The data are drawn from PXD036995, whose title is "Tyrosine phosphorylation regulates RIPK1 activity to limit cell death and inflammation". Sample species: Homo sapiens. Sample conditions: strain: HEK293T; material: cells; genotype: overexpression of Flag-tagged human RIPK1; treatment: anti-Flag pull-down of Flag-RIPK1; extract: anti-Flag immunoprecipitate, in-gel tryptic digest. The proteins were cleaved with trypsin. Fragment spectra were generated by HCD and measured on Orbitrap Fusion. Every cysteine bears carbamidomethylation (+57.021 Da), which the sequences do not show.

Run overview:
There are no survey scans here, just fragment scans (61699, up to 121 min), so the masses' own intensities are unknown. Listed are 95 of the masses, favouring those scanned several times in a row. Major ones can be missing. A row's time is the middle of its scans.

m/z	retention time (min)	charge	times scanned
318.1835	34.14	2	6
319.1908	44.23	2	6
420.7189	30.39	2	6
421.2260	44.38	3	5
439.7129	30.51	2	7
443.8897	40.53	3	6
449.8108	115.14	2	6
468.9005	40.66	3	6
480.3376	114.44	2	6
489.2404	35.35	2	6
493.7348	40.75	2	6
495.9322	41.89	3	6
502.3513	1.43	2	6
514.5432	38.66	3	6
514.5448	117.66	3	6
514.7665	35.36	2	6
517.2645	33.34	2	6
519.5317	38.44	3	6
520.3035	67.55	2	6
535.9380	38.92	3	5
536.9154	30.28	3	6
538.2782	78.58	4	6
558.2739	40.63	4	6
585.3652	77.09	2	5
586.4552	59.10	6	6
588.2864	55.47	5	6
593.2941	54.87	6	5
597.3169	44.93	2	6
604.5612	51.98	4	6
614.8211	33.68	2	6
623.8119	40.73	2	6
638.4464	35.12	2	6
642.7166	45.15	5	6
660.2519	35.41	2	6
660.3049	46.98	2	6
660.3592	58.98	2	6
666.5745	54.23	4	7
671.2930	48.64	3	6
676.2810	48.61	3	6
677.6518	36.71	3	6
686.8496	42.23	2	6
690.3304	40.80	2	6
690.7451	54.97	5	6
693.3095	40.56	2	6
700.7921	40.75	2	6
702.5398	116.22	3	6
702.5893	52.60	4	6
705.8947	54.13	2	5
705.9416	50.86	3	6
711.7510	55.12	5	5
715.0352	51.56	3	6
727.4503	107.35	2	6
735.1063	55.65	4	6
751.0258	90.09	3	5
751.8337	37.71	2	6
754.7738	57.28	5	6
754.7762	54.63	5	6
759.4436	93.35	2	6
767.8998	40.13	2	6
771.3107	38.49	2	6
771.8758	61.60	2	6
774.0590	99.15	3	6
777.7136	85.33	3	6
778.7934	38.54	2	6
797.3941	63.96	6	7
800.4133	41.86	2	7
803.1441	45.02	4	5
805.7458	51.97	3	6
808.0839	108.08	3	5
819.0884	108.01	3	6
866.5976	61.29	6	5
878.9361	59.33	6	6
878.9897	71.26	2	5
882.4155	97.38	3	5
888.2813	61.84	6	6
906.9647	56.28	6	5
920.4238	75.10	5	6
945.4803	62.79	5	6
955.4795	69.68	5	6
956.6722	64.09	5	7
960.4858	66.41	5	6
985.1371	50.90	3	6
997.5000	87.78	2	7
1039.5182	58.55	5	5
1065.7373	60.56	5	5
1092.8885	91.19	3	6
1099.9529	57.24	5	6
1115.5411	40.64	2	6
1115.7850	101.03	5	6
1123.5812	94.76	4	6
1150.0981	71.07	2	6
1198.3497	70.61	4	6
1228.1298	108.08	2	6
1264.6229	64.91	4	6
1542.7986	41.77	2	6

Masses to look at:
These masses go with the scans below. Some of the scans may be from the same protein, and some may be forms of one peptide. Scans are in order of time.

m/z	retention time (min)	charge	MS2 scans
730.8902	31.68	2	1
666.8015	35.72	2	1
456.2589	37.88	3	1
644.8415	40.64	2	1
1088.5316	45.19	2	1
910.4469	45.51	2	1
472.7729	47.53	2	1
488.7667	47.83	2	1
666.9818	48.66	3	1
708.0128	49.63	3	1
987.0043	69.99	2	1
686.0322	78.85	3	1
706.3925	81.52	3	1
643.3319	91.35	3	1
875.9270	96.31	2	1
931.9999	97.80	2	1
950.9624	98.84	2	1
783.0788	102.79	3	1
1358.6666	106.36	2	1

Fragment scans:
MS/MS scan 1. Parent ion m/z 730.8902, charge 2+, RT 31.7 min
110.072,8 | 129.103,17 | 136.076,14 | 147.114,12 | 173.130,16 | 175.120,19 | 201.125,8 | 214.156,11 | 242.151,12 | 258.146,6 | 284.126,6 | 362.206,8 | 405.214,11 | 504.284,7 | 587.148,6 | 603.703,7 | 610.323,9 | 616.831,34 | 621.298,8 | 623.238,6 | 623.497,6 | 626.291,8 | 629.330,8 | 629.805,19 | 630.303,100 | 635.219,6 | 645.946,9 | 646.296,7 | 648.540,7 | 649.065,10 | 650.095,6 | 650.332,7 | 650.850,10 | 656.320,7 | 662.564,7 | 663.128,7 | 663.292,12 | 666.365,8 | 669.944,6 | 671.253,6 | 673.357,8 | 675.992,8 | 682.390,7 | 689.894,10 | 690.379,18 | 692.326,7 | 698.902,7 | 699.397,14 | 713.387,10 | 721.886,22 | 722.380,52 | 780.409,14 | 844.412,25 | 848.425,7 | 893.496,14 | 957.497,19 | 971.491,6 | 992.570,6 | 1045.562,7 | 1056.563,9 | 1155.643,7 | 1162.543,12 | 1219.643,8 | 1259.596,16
Putative peptide: QLYVLGHEAM(+15.99)KR (0.99)
Source protein: Ubiquitin-like modifier-activating enzyme 1 (UBA1, P22314)
Annotated peaks: 110.07 -> imm H, 136.08 -> imm Y, 175.12 -> y1, 214.16 -> a2, 242.15 -> b2, 405.21 -> b3, 504.28 -> b4, 610.32 -> y10^2, 650.33 -> y5, 721.89 -> parent-H2O^2, 722.38 -> parent-NH3^2, 780.41 -> y7-CH4SO, 844.41 -> y7, 893.50 -> y8-CH4SO, 957.50 -> y8, 992.57 -> y9-CH4SO, 1056.56 -> y9

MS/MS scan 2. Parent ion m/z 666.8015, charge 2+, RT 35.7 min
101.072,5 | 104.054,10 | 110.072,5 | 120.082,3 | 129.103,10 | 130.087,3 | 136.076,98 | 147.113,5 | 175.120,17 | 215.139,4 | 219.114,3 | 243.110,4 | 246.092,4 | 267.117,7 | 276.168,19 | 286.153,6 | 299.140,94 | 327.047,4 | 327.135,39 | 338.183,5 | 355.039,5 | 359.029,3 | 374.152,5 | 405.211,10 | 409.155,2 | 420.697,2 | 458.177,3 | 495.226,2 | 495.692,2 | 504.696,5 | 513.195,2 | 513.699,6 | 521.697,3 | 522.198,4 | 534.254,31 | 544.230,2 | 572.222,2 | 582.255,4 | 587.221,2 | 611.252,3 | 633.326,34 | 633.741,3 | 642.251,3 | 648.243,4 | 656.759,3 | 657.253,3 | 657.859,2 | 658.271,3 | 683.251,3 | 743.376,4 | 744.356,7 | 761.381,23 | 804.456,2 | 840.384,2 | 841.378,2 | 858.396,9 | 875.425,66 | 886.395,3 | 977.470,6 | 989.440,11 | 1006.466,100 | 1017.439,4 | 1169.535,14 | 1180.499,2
Putative peptide: YYMNQVEETR (0.99)
Source protein: Thimet oligopeptidase (THOP1, P52888)
Annotated peaks: 101.07 -> imm Q, 104.05 -> imm M, 136.08 -> imm Y, 175.12 -> y1, 243.11 -> internal-NQ, 246.09 -> internal-MN, 276.17 -> y2, 299.14 -> a2, 327.14 -> b2, 374.15 -> internal-MNQ, 405.21 -> y3, 409.16 -> internal-YMN, 458.18 -> b3, 495.23 -> y8-NH3^2, 534.25 -> y4, 572.22 -> b4, 633.33 -> y5, 683.25 -> b5-NH3, 743.38 -> y6-H2O, 744.36 -> y6-NH3, 761.38 -> y6, 858.40 -> y7-NH3, 875.43 -> y7, 989.44 -> y8-NH3, 1006.47 -> y8, 1169.54 -> y9

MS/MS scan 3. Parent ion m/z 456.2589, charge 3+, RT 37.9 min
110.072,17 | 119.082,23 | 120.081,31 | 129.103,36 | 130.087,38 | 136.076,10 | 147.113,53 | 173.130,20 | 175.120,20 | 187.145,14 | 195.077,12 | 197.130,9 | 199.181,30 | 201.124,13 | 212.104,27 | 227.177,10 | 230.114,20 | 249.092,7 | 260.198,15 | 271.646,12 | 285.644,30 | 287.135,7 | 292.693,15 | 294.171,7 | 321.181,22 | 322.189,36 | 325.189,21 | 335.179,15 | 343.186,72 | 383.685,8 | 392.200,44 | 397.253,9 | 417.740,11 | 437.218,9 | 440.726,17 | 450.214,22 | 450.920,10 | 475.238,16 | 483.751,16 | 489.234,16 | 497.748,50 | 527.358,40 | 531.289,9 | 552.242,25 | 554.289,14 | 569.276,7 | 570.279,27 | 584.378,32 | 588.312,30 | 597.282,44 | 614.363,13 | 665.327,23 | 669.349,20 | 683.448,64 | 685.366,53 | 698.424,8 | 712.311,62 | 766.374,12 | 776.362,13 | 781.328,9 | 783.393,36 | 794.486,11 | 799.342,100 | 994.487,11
Putative peptide: HRFEVNPNLIK (0.99)
Source protein: CTP synthase 2 (CTPS2, Q9NRF8)
Annotated peaks: 110.07 -> imm H, 120.08 -> imm F, 129.10 -> y1-H2O, 130.09 -> y1-NH3, 147.11 -> y1, 187.15 -> y3^2, 260.20 -> y2, 285.64 -> b4^2, 292.69 -> y5^2, 294.17 -> b2, 325.19 -> internal-PNL, 335.18 -> b5^2, 383.69 -> b6-NH3^2, 392.20 -> b6^2, 440.73 -> b7^2, 489.23 -> b8-NH3^2, 497.75 -> b8^2, 554.29 -> b9^2, 570.28 -> b4, 584.38 -> y5, 669.35 -> b5, 698.42 -> y6, 783.39 -> b6, 994.49 -> b8

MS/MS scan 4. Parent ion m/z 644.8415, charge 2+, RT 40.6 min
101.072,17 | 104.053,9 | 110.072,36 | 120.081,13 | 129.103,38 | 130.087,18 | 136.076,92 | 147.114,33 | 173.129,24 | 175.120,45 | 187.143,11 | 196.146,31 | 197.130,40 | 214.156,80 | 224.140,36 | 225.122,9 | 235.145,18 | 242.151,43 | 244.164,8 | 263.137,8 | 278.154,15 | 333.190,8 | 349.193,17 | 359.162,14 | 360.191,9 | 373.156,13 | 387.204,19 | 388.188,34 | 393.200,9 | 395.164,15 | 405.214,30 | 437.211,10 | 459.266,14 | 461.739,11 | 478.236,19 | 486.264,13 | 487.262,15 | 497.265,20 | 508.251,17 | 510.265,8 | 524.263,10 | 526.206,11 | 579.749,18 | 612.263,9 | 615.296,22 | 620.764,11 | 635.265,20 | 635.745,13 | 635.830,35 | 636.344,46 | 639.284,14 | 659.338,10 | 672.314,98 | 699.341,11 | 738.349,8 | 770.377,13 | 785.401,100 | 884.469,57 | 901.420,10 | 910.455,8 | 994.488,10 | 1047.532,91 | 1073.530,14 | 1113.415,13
Relative to scan 1, the neutral mass is about 172.10 Da lighter. The peaks in common include scan 1's b2 and b3. Moved by the same mass: that scan's y5 to 478.24 (y4 here), y7 to 672.31 (y6 here), y8 to 785.40 (y7 here), y9 to 884.47 (y8 here).
Putative peptide: QLYVLGHEAMK (0.99)
Source protein: Ubiquitin-like modifier-activating enzyme 1 (UBA1, P22314)
Annotated peaks: 101.07 -> a1, 104.05 -> imm M, 110.07 -> imm H, 129.10 -> y1-H2O, 130.09 -> y1-NH3, 136.08 -> imm Y, 147.11 -> y1, 214.16 -> a2, 224.14 -> b2-H2O, 225.12 -> b2-NH3, 242.15 -> b2, 278.15 -> y2, 349.19 -> y3, 387.20 -> b3-H2O, 388.19 -> b3-NH3, 393.20 -> y7^2, 405.21 -> b3, 461.74 -> b8-H2O^2, 478.24 -> y4, 487.26 -> b4-NH3, 497.27 -> b9-H2O^2, 615.30 -> y5, 635.83 -> parent-H2O^2, 672.31 -> y6, 785.40 -> y7, 884.47 -> y8, 1047.53 -> y9

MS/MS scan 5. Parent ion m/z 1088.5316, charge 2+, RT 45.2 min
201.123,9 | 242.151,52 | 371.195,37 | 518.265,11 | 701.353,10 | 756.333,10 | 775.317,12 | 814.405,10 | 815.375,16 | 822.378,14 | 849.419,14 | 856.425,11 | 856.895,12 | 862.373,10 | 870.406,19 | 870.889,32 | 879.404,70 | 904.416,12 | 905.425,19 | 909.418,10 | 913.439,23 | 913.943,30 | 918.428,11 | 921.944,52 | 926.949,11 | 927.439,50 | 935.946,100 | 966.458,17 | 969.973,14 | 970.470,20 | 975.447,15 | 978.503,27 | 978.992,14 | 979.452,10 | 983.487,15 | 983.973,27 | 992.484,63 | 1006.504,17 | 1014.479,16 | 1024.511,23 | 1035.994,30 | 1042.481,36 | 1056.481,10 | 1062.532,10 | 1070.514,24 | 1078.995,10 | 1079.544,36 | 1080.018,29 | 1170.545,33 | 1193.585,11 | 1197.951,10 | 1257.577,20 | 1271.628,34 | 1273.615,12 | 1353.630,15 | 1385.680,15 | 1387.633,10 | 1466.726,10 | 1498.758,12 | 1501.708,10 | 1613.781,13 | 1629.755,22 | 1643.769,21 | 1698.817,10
Putative peptide: IQEFCNLHQSKEENLISS (0.99)
Source protein: Cytosolic Fe-S cluster assembly factor NUBP1 (NUBP1, P53384)
Annotated peaks: 201.12 -> internal-IS, 242.15 -> b2, 371.20 -> b3, 518.27 -> b4, 775.32 -> b6-NH3, 822.38 -> b13^2, 870.41 -> b14-H2O^2, 870.89 -> b14-NH3^2, 879.40 -> b14^2, 905.43 -> b7, 926.95 -> b15-H2O^2, 927.44 -> b15-NH3^2, 935.95 -> b15^2, 983.49 -> b16-H2O^2, 983.97 -> b16-NH3^2, 992.48 -> b16^2, 1006.50 -> y9, 1035.99 -> b17^2, 1042.48 -> b8, 1080.02 -> parent-NH3^2, 1170.55 -> b9, 1257.58 -> b10, 1271.63 -> y11, 1385.68 -> b11, 1498.76 -> y13, 1643.77 -> b13

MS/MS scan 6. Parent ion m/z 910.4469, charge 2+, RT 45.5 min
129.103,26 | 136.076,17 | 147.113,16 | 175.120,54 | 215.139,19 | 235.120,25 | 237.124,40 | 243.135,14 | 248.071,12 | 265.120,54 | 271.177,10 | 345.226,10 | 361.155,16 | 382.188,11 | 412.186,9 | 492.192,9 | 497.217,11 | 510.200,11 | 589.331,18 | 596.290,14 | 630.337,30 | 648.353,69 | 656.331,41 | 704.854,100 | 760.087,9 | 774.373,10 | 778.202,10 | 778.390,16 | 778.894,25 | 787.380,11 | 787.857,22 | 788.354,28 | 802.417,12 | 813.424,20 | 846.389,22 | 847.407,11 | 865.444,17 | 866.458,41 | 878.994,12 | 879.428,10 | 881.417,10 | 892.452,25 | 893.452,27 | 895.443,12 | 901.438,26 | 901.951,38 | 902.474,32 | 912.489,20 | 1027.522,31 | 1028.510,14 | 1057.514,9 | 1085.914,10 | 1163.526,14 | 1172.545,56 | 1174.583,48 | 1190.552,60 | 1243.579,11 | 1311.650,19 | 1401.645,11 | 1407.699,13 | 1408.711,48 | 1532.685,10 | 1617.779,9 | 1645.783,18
Putative peptide: SCILRPGGSEDASAMLR (0.99)
Source protein: Thimet oligopeptidase (THOP1, P52888)
Annotated peaks: 175.12 -> y1, 248.07 -> b2, 271.18 -> y2-NH3, 361.16 -> b3, 630.34 -> b5, 648.35 -> y6, 901.44 -> parent-H2O^2, 1057.51 -> b10, 1172.55 -> b11, 1190.55 -> y12, 1243.58 -> b12, 1401.65 -> b14, 1532.69 -> b15, 1617.78 -> a16, 1645.78 -> b16

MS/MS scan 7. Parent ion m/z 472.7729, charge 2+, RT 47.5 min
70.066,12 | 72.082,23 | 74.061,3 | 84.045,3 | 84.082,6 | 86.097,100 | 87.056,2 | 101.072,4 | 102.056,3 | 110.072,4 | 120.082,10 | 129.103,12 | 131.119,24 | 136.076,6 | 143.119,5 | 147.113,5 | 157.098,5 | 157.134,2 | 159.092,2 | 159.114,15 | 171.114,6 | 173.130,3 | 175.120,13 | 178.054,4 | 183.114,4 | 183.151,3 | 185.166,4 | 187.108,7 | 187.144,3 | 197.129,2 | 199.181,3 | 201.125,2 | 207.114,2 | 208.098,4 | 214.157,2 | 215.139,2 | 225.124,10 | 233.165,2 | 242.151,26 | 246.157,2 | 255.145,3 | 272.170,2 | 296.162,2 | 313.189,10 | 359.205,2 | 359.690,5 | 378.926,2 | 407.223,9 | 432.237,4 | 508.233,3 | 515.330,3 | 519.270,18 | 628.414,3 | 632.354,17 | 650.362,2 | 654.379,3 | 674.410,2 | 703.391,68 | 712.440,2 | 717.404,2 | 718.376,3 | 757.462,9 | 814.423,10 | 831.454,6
Putative peptide: LQAISWAR (0.99)
Source protein: CTP synthase 2 (CTPS2, Q9NRF8)
Annotated peaks: 84.05 -> imm Q-NH3, 86.10 -> imm L/I, 101.07 -> imm Q, 159.09 -> imm W, 173.13 -> internal-IS-CO, 175.12 -> y1, 183.11 -> internal-IS-H2O, 201.13 -> internal-IS, 214.16 -> a2, 225.12 -> b2-NH3, 242.15 -> b2, 246.16 -> y2, 296.16 -> b3-NH3, 313.19 -> b3, 407.22 -> y7-H2O^2, 432.24 -> y3, 519.27 -> y4, 632.35 -> y5, 703.39 -> y6, 814.42 -> y7-NH3, 831.45 -> y7

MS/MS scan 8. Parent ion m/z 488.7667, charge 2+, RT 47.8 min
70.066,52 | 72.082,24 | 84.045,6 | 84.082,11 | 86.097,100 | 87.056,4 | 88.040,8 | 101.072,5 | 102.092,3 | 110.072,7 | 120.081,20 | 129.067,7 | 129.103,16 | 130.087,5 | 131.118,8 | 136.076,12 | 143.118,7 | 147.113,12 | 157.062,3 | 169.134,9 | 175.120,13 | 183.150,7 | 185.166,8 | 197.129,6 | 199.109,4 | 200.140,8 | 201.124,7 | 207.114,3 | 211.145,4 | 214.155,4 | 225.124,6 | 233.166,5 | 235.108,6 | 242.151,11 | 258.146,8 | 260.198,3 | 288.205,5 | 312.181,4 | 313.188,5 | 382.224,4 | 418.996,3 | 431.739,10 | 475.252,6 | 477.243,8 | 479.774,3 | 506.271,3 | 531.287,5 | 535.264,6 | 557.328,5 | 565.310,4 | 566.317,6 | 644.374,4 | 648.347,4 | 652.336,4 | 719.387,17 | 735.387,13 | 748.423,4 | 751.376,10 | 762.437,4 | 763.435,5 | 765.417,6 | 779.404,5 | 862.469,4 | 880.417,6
Putative peptide: unknown

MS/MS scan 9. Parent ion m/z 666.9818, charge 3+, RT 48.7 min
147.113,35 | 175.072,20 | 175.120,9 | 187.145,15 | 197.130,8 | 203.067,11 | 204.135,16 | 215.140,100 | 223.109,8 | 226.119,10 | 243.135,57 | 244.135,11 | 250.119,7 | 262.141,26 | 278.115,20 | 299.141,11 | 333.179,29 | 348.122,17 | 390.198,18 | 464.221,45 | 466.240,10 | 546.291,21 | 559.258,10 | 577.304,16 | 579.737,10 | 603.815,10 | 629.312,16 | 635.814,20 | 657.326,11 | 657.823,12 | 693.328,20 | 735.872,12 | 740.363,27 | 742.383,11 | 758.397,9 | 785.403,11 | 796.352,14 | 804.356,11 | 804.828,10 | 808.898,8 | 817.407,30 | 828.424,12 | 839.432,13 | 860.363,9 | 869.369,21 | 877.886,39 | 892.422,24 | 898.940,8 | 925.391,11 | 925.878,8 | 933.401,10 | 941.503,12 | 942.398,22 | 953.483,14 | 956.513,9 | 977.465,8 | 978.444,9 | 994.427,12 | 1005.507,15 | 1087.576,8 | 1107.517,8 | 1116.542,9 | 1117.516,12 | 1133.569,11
Putative peptide: DSYYSIHQIAQM(+15.99)GVGEGK (0.99)
Source protein: Cysteine protease ATG4B (ATG4B, Q9Y4P1)
Annotated peaks: 147.11 -> y1, 175.07 -> a2, 203.07 -> b2, 204.14 -> y2, 333.18 -> y3, 348.12 -> b3-H2O, 390.20 -> y4, 466.24 -> internal-SIHQ, 546.29 -> y6, 603.82 -> y12-CH4SO^2, 635.81 -> y12^2, 693.33 -> y7, 735.87 -> y14^2, 785.40 -> y15-CH4SO^2, 804.36 -> y8-NH3, 808.90 -> y15-NH3^2, 817.41 -> y15^2, 828.42 -> y9-CH4SO, 892.42 -> y9, 898.94 -> y16^2, 941.50 -> y10-CH4SO, 994.43 -> b8, 1005.51 -> y10, 1107.52 -> b9, 1116.54 -> y11-NH3, 1133.57 -> y11

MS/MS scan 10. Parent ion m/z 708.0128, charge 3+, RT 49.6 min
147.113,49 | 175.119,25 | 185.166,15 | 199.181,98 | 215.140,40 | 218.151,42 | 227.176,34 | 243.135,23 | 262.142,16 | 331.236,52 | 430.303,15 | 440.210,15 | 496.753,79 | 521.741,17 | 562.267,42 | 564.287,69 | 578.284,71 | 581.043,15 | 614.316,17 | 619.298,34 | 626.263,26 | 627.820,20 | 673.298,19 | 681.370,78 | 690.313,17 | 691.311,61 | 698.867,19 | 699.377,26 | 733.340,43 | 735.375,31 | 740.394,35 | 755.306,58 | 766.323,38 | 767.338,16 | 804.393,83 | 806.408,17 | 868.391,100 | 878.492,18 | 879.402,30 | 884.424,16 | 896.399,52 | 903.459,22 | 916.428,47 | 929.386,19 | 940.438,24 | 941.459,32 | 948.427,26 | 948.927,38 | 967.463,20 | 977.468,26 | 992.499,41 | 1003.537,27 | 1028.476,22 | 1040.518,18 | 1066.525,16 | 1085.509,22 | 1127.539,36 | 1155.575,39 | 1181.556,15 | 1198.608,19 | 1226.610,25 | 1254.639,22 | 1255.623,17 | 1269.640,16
Putative peptide: LLGFHTHADYVLEM(+15.99)NM(+15.99)AK (0.90)
Source protein: Thimet oligopeptidase (THOP1, P52888)
Annotated peaks: 147.11 -> y1, 199.18 -> a2, 218.15 -> y2, 227.18 -> b2, 496.75 -> b9^2, 562.27 -> y5-CH4SO, 578.28 -> b10^2, 626.26 -> y5, 627.82 -> b11^2, 691.31 -> y6-CH4SO, 755.31 -> y6, 804.39 -> y7-CH4SO, 868.39 -> y7, 903.46 -> y8-CH4SO, 916.43 -> y16-CH4SO^2, 948.43 -> y16^2, 948.93 -> y16^2 13C, 967.46 -> y8, 992.50 -> b9, 1066.53 -> y9-CH4SO, 1181.56 -> y10-CH4SO, 1254.64 -> b11

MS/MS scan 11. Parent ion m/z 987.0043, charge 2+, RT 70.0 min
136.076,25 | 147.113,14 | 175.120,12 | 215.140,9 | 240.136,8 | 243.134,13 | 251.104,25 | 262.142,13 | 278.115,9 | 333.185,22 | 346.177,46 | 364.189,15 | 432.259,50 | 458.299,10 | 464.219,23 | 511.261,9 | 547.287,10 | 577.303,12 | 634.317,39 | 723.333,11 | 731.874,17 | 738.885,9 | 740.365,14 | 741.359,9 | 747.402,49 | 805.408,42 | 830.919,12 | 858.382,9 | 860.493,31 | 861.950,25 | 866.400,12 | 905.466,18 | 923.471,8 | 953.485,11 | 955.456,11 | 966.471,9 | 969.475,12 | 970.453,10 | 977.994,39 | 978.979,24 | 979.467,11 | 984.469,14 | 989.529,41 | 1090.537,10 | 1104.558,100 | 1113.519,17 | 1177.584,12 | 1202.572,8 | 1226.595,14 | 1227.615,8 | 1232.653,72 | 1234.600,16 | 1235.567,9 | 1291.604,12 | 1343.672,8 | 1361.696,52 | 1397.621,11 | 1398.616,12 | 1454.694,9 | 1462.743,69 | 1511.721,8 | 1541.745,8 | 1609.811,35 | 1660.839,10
Putative peptide: YSIFTEKDEILSDVASR (0.99)
Source protein: Cysteine protease ATG4B (ATG4B, Q9Y4P1)
Annotated peaks: 136.08 -> imm Y, 175.12 -> y1, 215.14 -> internal-EI-CO, 243.13 -> internal-EI, 251.10 -> b2, 333.19 -> y3, 346.18 -> b3-H2O, 364.19 -> b3, 432.26 -> y4, 511.26 -> b4, 547.29 -> y5, 634.32 -> y6, 723.33 -> b6-H2O, 731.87 -> y13^2, 741.36 -> b6, 747.40 -> y7, 805.41 -> y14^2, 860.49 -> y8, 861.95 -> y15^2, 905.47 -> y16^2, 966.47 -> b8-H2O, 977.99 -> parent-H2O^2, 984.47 -> b8, 989.53 -> y9, 1104.56 -> y10, 1113.52 -> b9, 1226.60 -> b10, 1232.65 -> y11, 1343.67 -> y12-H2O, 1361.70 -> y12, 1462.74 -> y13, 1541.75 -> b13, 1609.81 -> y14

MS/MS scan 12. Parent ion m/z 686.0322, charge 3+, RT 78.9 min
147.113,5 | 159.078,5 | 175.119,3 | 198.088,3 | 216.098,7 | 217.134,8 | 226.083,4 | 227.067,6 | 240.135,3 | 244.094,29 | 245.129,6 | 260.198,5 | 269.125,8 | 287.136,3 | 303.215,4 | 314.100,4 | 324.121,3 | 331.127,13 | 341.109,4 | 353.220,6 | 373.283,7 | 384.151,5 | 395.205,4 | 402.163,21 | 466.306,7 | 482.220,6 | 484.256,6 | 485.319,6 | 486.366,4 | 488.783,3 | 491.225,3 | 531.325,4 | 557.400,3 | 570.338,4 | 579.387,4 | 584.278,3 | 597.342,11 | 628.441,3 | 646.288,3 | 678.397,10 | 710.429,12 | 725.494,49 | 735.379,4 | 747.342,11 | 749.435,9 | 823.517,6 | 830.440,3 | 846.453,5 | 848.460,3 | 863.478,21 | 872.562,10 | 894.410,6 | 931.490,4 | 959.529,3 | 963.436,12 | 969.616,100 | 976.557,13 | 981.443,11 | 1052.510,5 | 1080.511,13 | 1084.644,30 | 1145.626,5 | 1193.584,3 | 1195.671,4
Putative peptide: RQPDSYFSVLNAFIDRK (0.99)
Source protein: Cysteine protease ATG4B (ATG4B, Q9Y4P1)
Annotated peaks: 147.11 -> y1, 303.22 -> y2, 482.22 -> b8-H2O^2, 488.78 -> y8^2, 491.23 -> b8^2, 531.33 -> y4, 584.28 -> b5, 678.40 -> y5, 747.34 -> b6, 749.44 -> y6, 846.45 -> y7-NH3, 863.48 -> y7, 894.41 -> b7, 959.53 -> y8-NH3, 963.44 -> b8-H2O, 976.56 -> y8, 981.44 -> b8, 1052.51 -> a9, 1080.51 -> b9, 1145.63 -> y10-NH3, 1193.58 -> b10

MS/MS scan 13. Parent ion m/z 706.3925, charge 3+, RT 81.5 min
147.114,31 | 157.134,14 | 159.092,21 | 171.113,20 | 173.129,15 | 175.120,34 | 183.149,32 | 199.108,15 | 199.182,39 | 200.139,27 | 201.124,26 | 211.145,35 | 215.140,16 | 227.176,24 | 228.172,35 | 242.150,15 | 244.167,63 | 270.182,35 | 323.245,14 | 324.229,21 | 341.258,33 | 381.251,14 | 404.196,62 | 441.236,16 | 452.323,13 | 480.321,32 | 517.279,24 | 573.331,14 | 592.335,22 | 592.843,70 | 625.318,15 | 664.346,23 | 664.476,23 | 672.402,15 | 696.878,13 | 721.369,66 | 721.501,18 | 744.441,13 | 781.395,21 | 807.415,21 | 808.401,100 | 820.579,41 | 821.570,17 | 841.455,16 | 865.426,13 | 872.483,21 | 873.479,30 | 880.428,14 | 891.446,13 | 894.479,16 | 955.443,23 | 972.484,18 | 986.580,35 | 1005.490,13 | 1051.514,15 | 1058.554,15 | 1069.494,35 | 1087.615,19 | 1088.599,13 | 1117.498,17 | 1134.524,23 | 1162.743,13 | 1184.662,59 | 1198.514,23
Putative peptide: VKLPIIGVVENM(+15.99)SGFICPK (0.99)
Source protein: Cytosolic Fe-S cluster assembly factor NUBP1 (NUBP1, P53384)
Annotated peaks: 147.11 -> y1, 171.11 -> internal-IG, 199.18 -> internal-II-CO, 211.15 -> b2-NH3, 227.18 -> internal-II, 228.17 -> b2, 244.17 -> y2, 270.18 -> internal-IGV, 323.25 -> b3-H2O, 324.23 -> b3-NH3, 341.26 -> b3, 381.25 -> internal-PIIG, 404.20 -> y3, 452.32 -> internal-KLPI, 480.32 -> internal-PIIGV, 517.28 -> y4, 664.35 -> y5, 664.48 -> b6, 721.37 -> y6, 721.50 -> b7, 808.40 -> y7, 820.58 -> b8, 880.43 -> y16-NH3^2, 891.45 -> y8-CH4SO, 955.44 -> y8, 1005.49 -> y9-CH4SO, 1069.49 -> y9, 1134.52 -> y10-CH4SO, 1198.51 -> y10

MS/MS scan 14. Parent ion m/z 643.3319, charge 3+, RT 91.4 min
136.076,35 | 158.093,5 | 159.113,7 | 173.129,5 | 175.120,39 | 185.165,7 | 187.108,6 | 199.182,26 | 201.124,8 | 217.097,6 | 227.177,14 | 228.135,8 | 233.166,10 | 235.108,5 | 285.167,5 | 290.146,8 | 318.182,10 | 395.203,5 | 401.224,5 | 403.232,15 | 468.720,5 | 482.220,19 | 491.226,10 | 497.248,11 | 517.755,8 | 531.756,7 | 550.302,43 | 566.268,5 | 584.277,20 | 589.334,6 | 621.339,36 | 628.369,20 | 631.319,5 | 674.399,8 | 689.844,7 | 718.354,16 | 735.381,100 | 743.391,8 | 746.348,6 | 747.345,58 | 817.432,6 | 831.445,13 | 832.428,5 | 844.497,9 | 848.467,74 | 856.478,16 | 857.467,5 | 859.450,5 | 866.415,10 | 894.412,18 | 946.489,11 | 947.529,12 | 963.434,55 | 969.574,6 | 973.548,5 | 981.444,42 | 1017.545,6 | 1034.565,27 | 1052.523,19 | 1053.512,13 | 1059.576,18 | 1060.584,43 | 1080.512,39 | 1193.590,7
Relative to scan 12, the neutral mass is about 128.10 Da lighter. Shared peaks include scan 12's b5, b6, b7, b8, b8^2, b9 and b10. Moved by the same mass: scan 12's y2 to 175.12 (y1 here), y4 to 403.23 (y3 here), y5 to 550.30 (y4 here), y6 to 621.34 (y5 here), y7 to 735.38 (y6 here).
Putative peptide: RQPDSYFSVLNAFIDR (0.99)
Source protein: Cysteine protease ATG4B (ATG4B, Q9Y4P1)
Annotated peaks: 136.08 -> imm Y, 158.09 -> y1-NH3, 159.11 -> internal-SV-CO, 175.12 -> y1, 187.11 -> internal-SV, 217.10 -> internal-FS-H2O, 228.14 -> internal-LN, 235.11 -> internal-FS, 285.17 -> b2, 290.15 -> y2, 403.23 -> y3, 482.22 -> b8-H2O^2, 491.23 -> b8^2, 497.25 -> b4, 531.76 -> b9-H2O^2, 550.30 -> y4, 566.27 -> b5-H2O, 584.28 -> b5, 621.34 -> y5, 689.84 -> b12^2, 718.35 -> y6-NH3, 735.38 -> y6, 747.35 -> b6, 831.45 -> y7-NH3, 848.47 -> y7, 866.42 -> a7, 894.41 -> b7, 947.53 -> y8, 963.43 -> b8-H2O, 981.44 -> b8, 1017.55 -> y9-NH3, 1034.57 -> y9, 1052.52 -> a9, 1080.51 -> b9, 1193.59 -> b10

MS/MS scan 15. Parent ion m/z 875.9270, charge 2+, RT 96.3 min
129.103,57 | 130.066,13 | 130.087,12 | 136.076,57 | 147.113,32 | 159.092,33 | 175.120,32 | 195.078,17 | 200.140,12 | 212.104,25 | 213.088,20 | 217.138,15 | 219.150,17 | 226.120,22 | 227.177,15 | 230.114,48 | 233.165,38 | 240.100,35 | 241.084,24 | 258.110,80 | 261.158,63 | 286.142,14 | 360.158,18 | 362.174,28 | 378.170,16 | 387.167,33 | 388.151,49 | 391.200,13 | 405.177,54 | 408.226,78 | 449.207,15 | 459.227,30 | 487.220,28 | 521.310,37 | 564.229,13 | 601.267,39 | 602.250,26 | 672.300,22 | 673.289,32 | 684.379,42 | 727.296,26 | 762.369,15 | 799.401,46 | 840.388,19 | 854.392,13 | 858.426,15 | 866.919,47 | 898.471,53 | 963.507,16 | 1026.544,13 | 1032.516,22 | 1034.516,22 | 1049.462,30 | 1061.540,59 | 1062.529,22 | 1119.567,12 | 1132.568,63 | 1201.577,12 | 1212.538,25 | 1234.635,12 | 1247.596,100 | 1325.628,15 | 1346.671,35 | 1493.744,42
Putative peptide: QEFVDAYVDYIFNK (0.99)
Source protein: Probable E3 ubiquitin-protein ligase HERC4 (HERC4, Q5GLZ8)
Annotated peaks: 129.10 -> y1-H2O, 130.09 -> y1-NH3, 136.08 -> imm Y, 147.11 -> y1, 230.11 -> a2, 240.10 -> b2-H2O, 241.08 -> b2-NH3, 258.11 -> b2, 261.16 -> y2, 286.14 -> internal-VDA, 362.17 -> internal-FVD, 378.17 -> internal-YVD, 387.17 -> b3-H2O, 388.15 -> b3-NH3, 391.20 -> y3-NH3, 405.18 -> b3, 408.23 -> y3, 449.21 -> internal-VDAY, 487.22 -> b4-NH3, 521.31 -> y4, 601.27 -> b5-H2O, 602.25 -> b5-NH3, 672.30 -> b6-H2O, 673.29 -> b6-NH3, 684.38 -> y5, 799.40 -> y6, 866.92 -> parent-H2O^2, 898.47 -> y7, 1049.46 -> b9-H2O, 1061.54 -> y8, 1132.57 -> y9, 1212.54 -> b10-H2O, 1247.60 -> y10, 1325.63 -> b11-H2O, 1346.67 -> y11, 1493.74 -> y12

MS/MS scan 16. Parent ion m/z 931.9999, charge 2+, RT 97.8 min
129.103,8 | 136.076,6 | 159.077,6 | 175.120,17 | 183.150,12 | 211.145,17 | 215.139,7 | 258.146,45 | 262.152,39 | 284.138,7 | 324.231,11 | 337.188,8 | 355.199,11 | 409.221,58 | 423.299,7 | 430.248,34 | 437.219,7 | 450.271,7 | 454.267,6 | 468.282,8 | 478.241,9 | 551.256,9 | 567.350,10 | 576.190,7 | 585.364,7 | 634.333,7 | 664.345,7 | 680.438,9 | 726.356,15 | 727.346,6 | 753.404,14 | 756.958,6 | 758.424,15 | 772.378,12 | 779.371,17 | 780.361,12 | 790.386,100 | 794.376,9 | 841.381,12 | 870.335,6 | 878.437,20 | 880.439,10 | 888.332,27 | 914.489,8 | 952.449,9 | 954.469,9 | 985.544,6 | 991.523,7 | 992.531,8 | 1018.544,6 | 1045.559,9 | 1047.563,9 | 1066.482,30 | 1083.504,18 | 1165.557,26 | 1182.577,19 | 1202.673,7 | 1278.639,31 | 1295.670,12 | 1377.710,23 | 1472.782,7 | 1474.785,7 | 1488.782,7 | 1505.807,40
Putative peptide: GLTTLVLVNSACGFPWK (0.99)
Source protein: Constitutive coactivator of peroxisome proliferator-activated receptor gamma (FAM120B, Q96EK7)
Annotated peaks: 129.10 -> y1-H2O, 355.20 -> b4-H2O, 430.25 -> y3, 468.28 -> b5-H2O, 567.35 -> b6-H2O, 585.36 -> b6, 634.33 -> y5, 680.44 -> b7-H2O, 794.38 -> y6, 952.45 -> y8, 1066.48 -> y9, 1165.56 -> y10, 1278.64 -> y11, 1377.71 -> y12, 1472.78 -> y13-H2O

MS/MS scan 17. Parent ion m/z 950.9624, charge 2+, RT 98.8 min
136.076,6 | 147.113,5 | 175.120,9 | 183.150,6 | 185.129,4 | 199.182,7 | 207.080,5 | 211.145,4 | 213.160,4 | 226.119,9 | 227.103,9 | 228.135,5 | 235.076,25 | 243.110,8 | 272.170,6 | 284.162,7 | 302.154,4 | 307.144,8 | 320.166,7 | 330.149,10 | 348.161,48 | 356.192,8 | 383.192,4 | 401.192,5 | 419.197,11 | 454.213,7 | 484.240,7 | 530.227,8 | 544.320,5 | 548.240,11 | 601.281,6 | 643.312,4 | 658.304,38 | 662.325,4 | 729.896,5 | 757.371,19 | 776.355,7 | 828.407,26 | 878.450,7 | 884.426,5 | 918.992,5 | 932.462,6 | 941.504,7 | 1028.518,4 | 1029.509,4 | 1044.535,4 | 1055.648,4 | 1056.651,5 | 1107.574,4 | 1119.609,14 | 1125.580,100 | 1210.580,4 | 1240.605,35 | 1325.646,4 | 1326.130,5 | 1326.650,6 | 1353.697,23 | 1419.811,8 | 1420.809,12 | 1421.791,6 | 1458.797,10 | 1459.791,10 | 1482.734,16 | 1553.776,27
Putative peptide: M(+15.99)SIAELDPSIAVGFFCK (0.90)
Source protein: Cysteine protease ATG4B (ATG4B, Q9Y4P1)
Annotated peaks: 147.11 -> y1, 185.13 -> internal-IA, 207.08 -> a2, 228.14 -> internal-AVG, 235.08 -> b2, 284.16 -> b3-CH4SO, 307.14 -> y2, 320.17 -> a3, 330.15 -> b3-H2O, 348.16 -> b3, 419.20 -> b4, 454.21 -> y3, 484.24 -> b5-CH4SO, 530.23 -> b5-H2O, 548.24 -> b5, 601.28 -> y4, 643.31 -> b6-H2O, 658.30 -> y5, 757.37 -> y6, 776.36 -> b7, 828.41 -> y7, 1028.52 -> y9, 1107.57 -> y10-H2O, 1125.58 -> y10, 1240.61 -> y11, 1353.70 -> y12, 1482.73 -> y13, 1553.78 -> y14

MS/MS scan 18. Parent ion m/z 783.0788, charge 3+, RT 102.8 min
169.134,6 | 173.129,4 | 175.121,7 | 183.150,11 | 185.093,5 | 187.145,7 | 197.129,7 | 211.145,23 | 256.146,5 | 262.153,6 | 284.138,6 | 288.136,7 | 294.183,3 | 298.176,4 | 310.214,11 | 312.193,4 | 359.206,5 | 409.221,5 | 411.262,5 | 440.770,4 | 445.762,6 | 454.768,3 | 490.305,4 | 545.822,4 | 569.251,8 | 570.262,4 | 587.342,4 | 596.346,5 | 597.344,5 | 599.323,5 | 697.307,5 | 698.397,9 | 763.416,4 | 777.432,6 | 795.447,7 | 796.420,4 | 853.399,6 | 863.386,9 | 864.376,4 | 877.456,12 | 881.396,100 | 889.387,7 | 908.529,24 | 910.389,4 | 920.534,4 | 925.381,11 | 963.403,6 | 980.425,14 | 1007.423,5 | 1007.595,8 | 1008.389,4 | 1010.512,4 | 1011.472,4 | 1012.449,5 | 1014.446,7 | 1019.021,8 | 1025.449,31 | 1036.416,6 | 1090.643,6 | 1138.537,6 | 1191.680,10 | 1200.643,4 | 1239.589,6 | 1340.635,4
Putative peptide: no reliable match

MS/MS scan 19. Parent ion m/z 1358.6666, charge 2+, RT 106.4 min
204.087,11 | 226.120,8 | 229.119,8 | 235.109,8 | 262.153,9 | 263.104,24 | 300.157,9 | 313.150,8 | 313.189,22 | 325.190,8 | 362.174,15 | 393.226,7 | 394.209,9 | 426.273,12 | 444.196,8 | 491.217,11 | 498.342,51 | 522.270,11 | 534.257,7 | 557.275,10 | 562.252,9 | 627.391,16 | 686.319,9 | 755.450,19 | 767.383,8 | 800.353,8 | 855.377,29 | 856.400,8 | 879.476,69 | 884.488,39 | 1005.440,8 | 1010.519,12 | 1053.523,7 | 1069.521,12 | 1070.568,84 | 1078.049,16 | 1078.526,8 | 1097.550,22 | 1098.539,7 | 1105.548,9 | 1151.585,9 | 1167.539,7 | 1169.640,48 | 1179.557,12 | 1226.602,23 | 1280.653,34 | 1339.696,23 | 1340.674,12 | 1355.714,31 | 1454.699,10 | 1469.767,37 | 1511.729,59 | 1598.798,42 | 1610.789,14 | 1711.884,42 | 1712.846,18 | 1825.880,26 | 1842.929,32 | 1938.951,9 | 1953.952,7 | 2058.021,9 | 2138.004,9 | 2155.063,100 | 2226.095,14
Putative peptide: DFVEAPSQMLENWVWEQEPLLR (0.99)
Source protein: Thimet oligopeptidase (THOP1, P52888)
Annotated peaks: 229.12 -> internal-VE, 235.11 -> a2, 263.10 -> b2, 300.16 -> internal-VEA, 313.15 -> internal-PSQ, 362.17 -> b3, 444.20 -> internal-PSQM, 491.22 -> b4, 498.34 -> y4, 534.26 -> a5, 557.28 -> internal-PSQML, 562.25 -> b5, 627.39 -> y5, 686.32 -> internal-PSQMLE, 755.45 -> y6, 856.40 -> b8-H2O, 884.49 -> y7, 1005.44 -> b9, 1069.52 -> y17-NH3^2, 1070.57 -> y8, 1078.05 -> y17^2, 1169.64 -> y9, 1355.71 -> y10, 1469.77 -> y11, 1598.80 -> y12, 1711.88 -> y13, 1825.88 -> y14-NH3, 1842.93 -> y14, 1953.95 -> y15-NH3, 2058.02 -> y16, 2155.06 -> y17, 2226.10 -> y18

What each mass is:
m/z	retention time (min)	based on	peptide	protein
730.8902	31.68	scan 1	QLYVLGHEAM(+15.99)KR	UBA1
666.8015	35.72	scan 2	YYMNQVEETR	THOP1
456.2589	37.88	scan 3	HRFEVNPNLIK	CTPS2
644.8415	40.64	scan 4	QLYVLGHEAMK	UBA1
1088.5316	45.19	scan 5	IQEFCNLHQSKEENLISS	NUBP1
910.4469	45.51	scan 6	SCILRPGGSEDASAMLR	THOP1
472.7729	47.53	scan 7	LQAISWAR	CTPS2
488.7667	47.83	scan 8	unknown	-
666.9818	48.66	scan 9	DSYYSIHQIAQM(+15.99)GVGEGK	ATG4B
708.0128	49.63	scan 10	LLGFHTHADYVLEM(+15.99)NM(+15.99)AK	THOP1
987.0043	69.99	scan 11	YSIFTEKDEILSDVASR	ATG4B
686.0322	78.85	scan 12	RQPDSYFSVLNAFIDRK	ATG4B
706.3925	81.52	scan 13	VKLPIIGVVENM(+15.99)SGFICPK	NUBP1
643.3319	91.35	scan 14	RQPDSYFSVLNAFIDR	ATG4B
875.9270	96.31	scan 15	QEFVDAYVDYIFNK	HERC4
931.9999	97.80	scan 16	GLTTLVLVNSACGFPWK	FAM120B
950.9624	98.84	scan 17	M(+15.99)SIAELDPSIAVGFFCK	ATG4B
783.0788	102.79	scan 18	unknown	-
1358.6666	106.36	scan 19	DFVEAPSQMLENWVWEQEPLLR	THOP1

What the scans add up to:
- Scans 1 and 4: 2 peptides of Ubiquitin-like modifier-activating enzyme 1 (UBA1, P22314). These scans cover residues 58-69 of its 1058 residues.
- Scans 2, 6, 10 and 19: 4 peptides of Thimet oligopeptidase (THOP1, P52888). These scans cover residues 269-286, 339-348, 499-520 and 643-659 of its 689 residues.
- Scans 3 and 7: 2 peptides of CTP synthase 2 (CTPS2, Q9NRF8). These scans cover residues 382-389 and 480-490 of its 586 residues.
- Scans 5 and 13: 2 peptides of Cytosolic Fe-S cluster assembly factor NUBP1 (NUBP1, P53384). These scans cover residues 219-237 and 303-320 of its 320 residues.
- Scans 9, 11, 12, 14 and 17: 5 peptides of Cysteine protease ATG4B (ATG4B, Q9Y4P1). These scans cover residues 33-49, 103-137 and 308-324 of its 393 residues.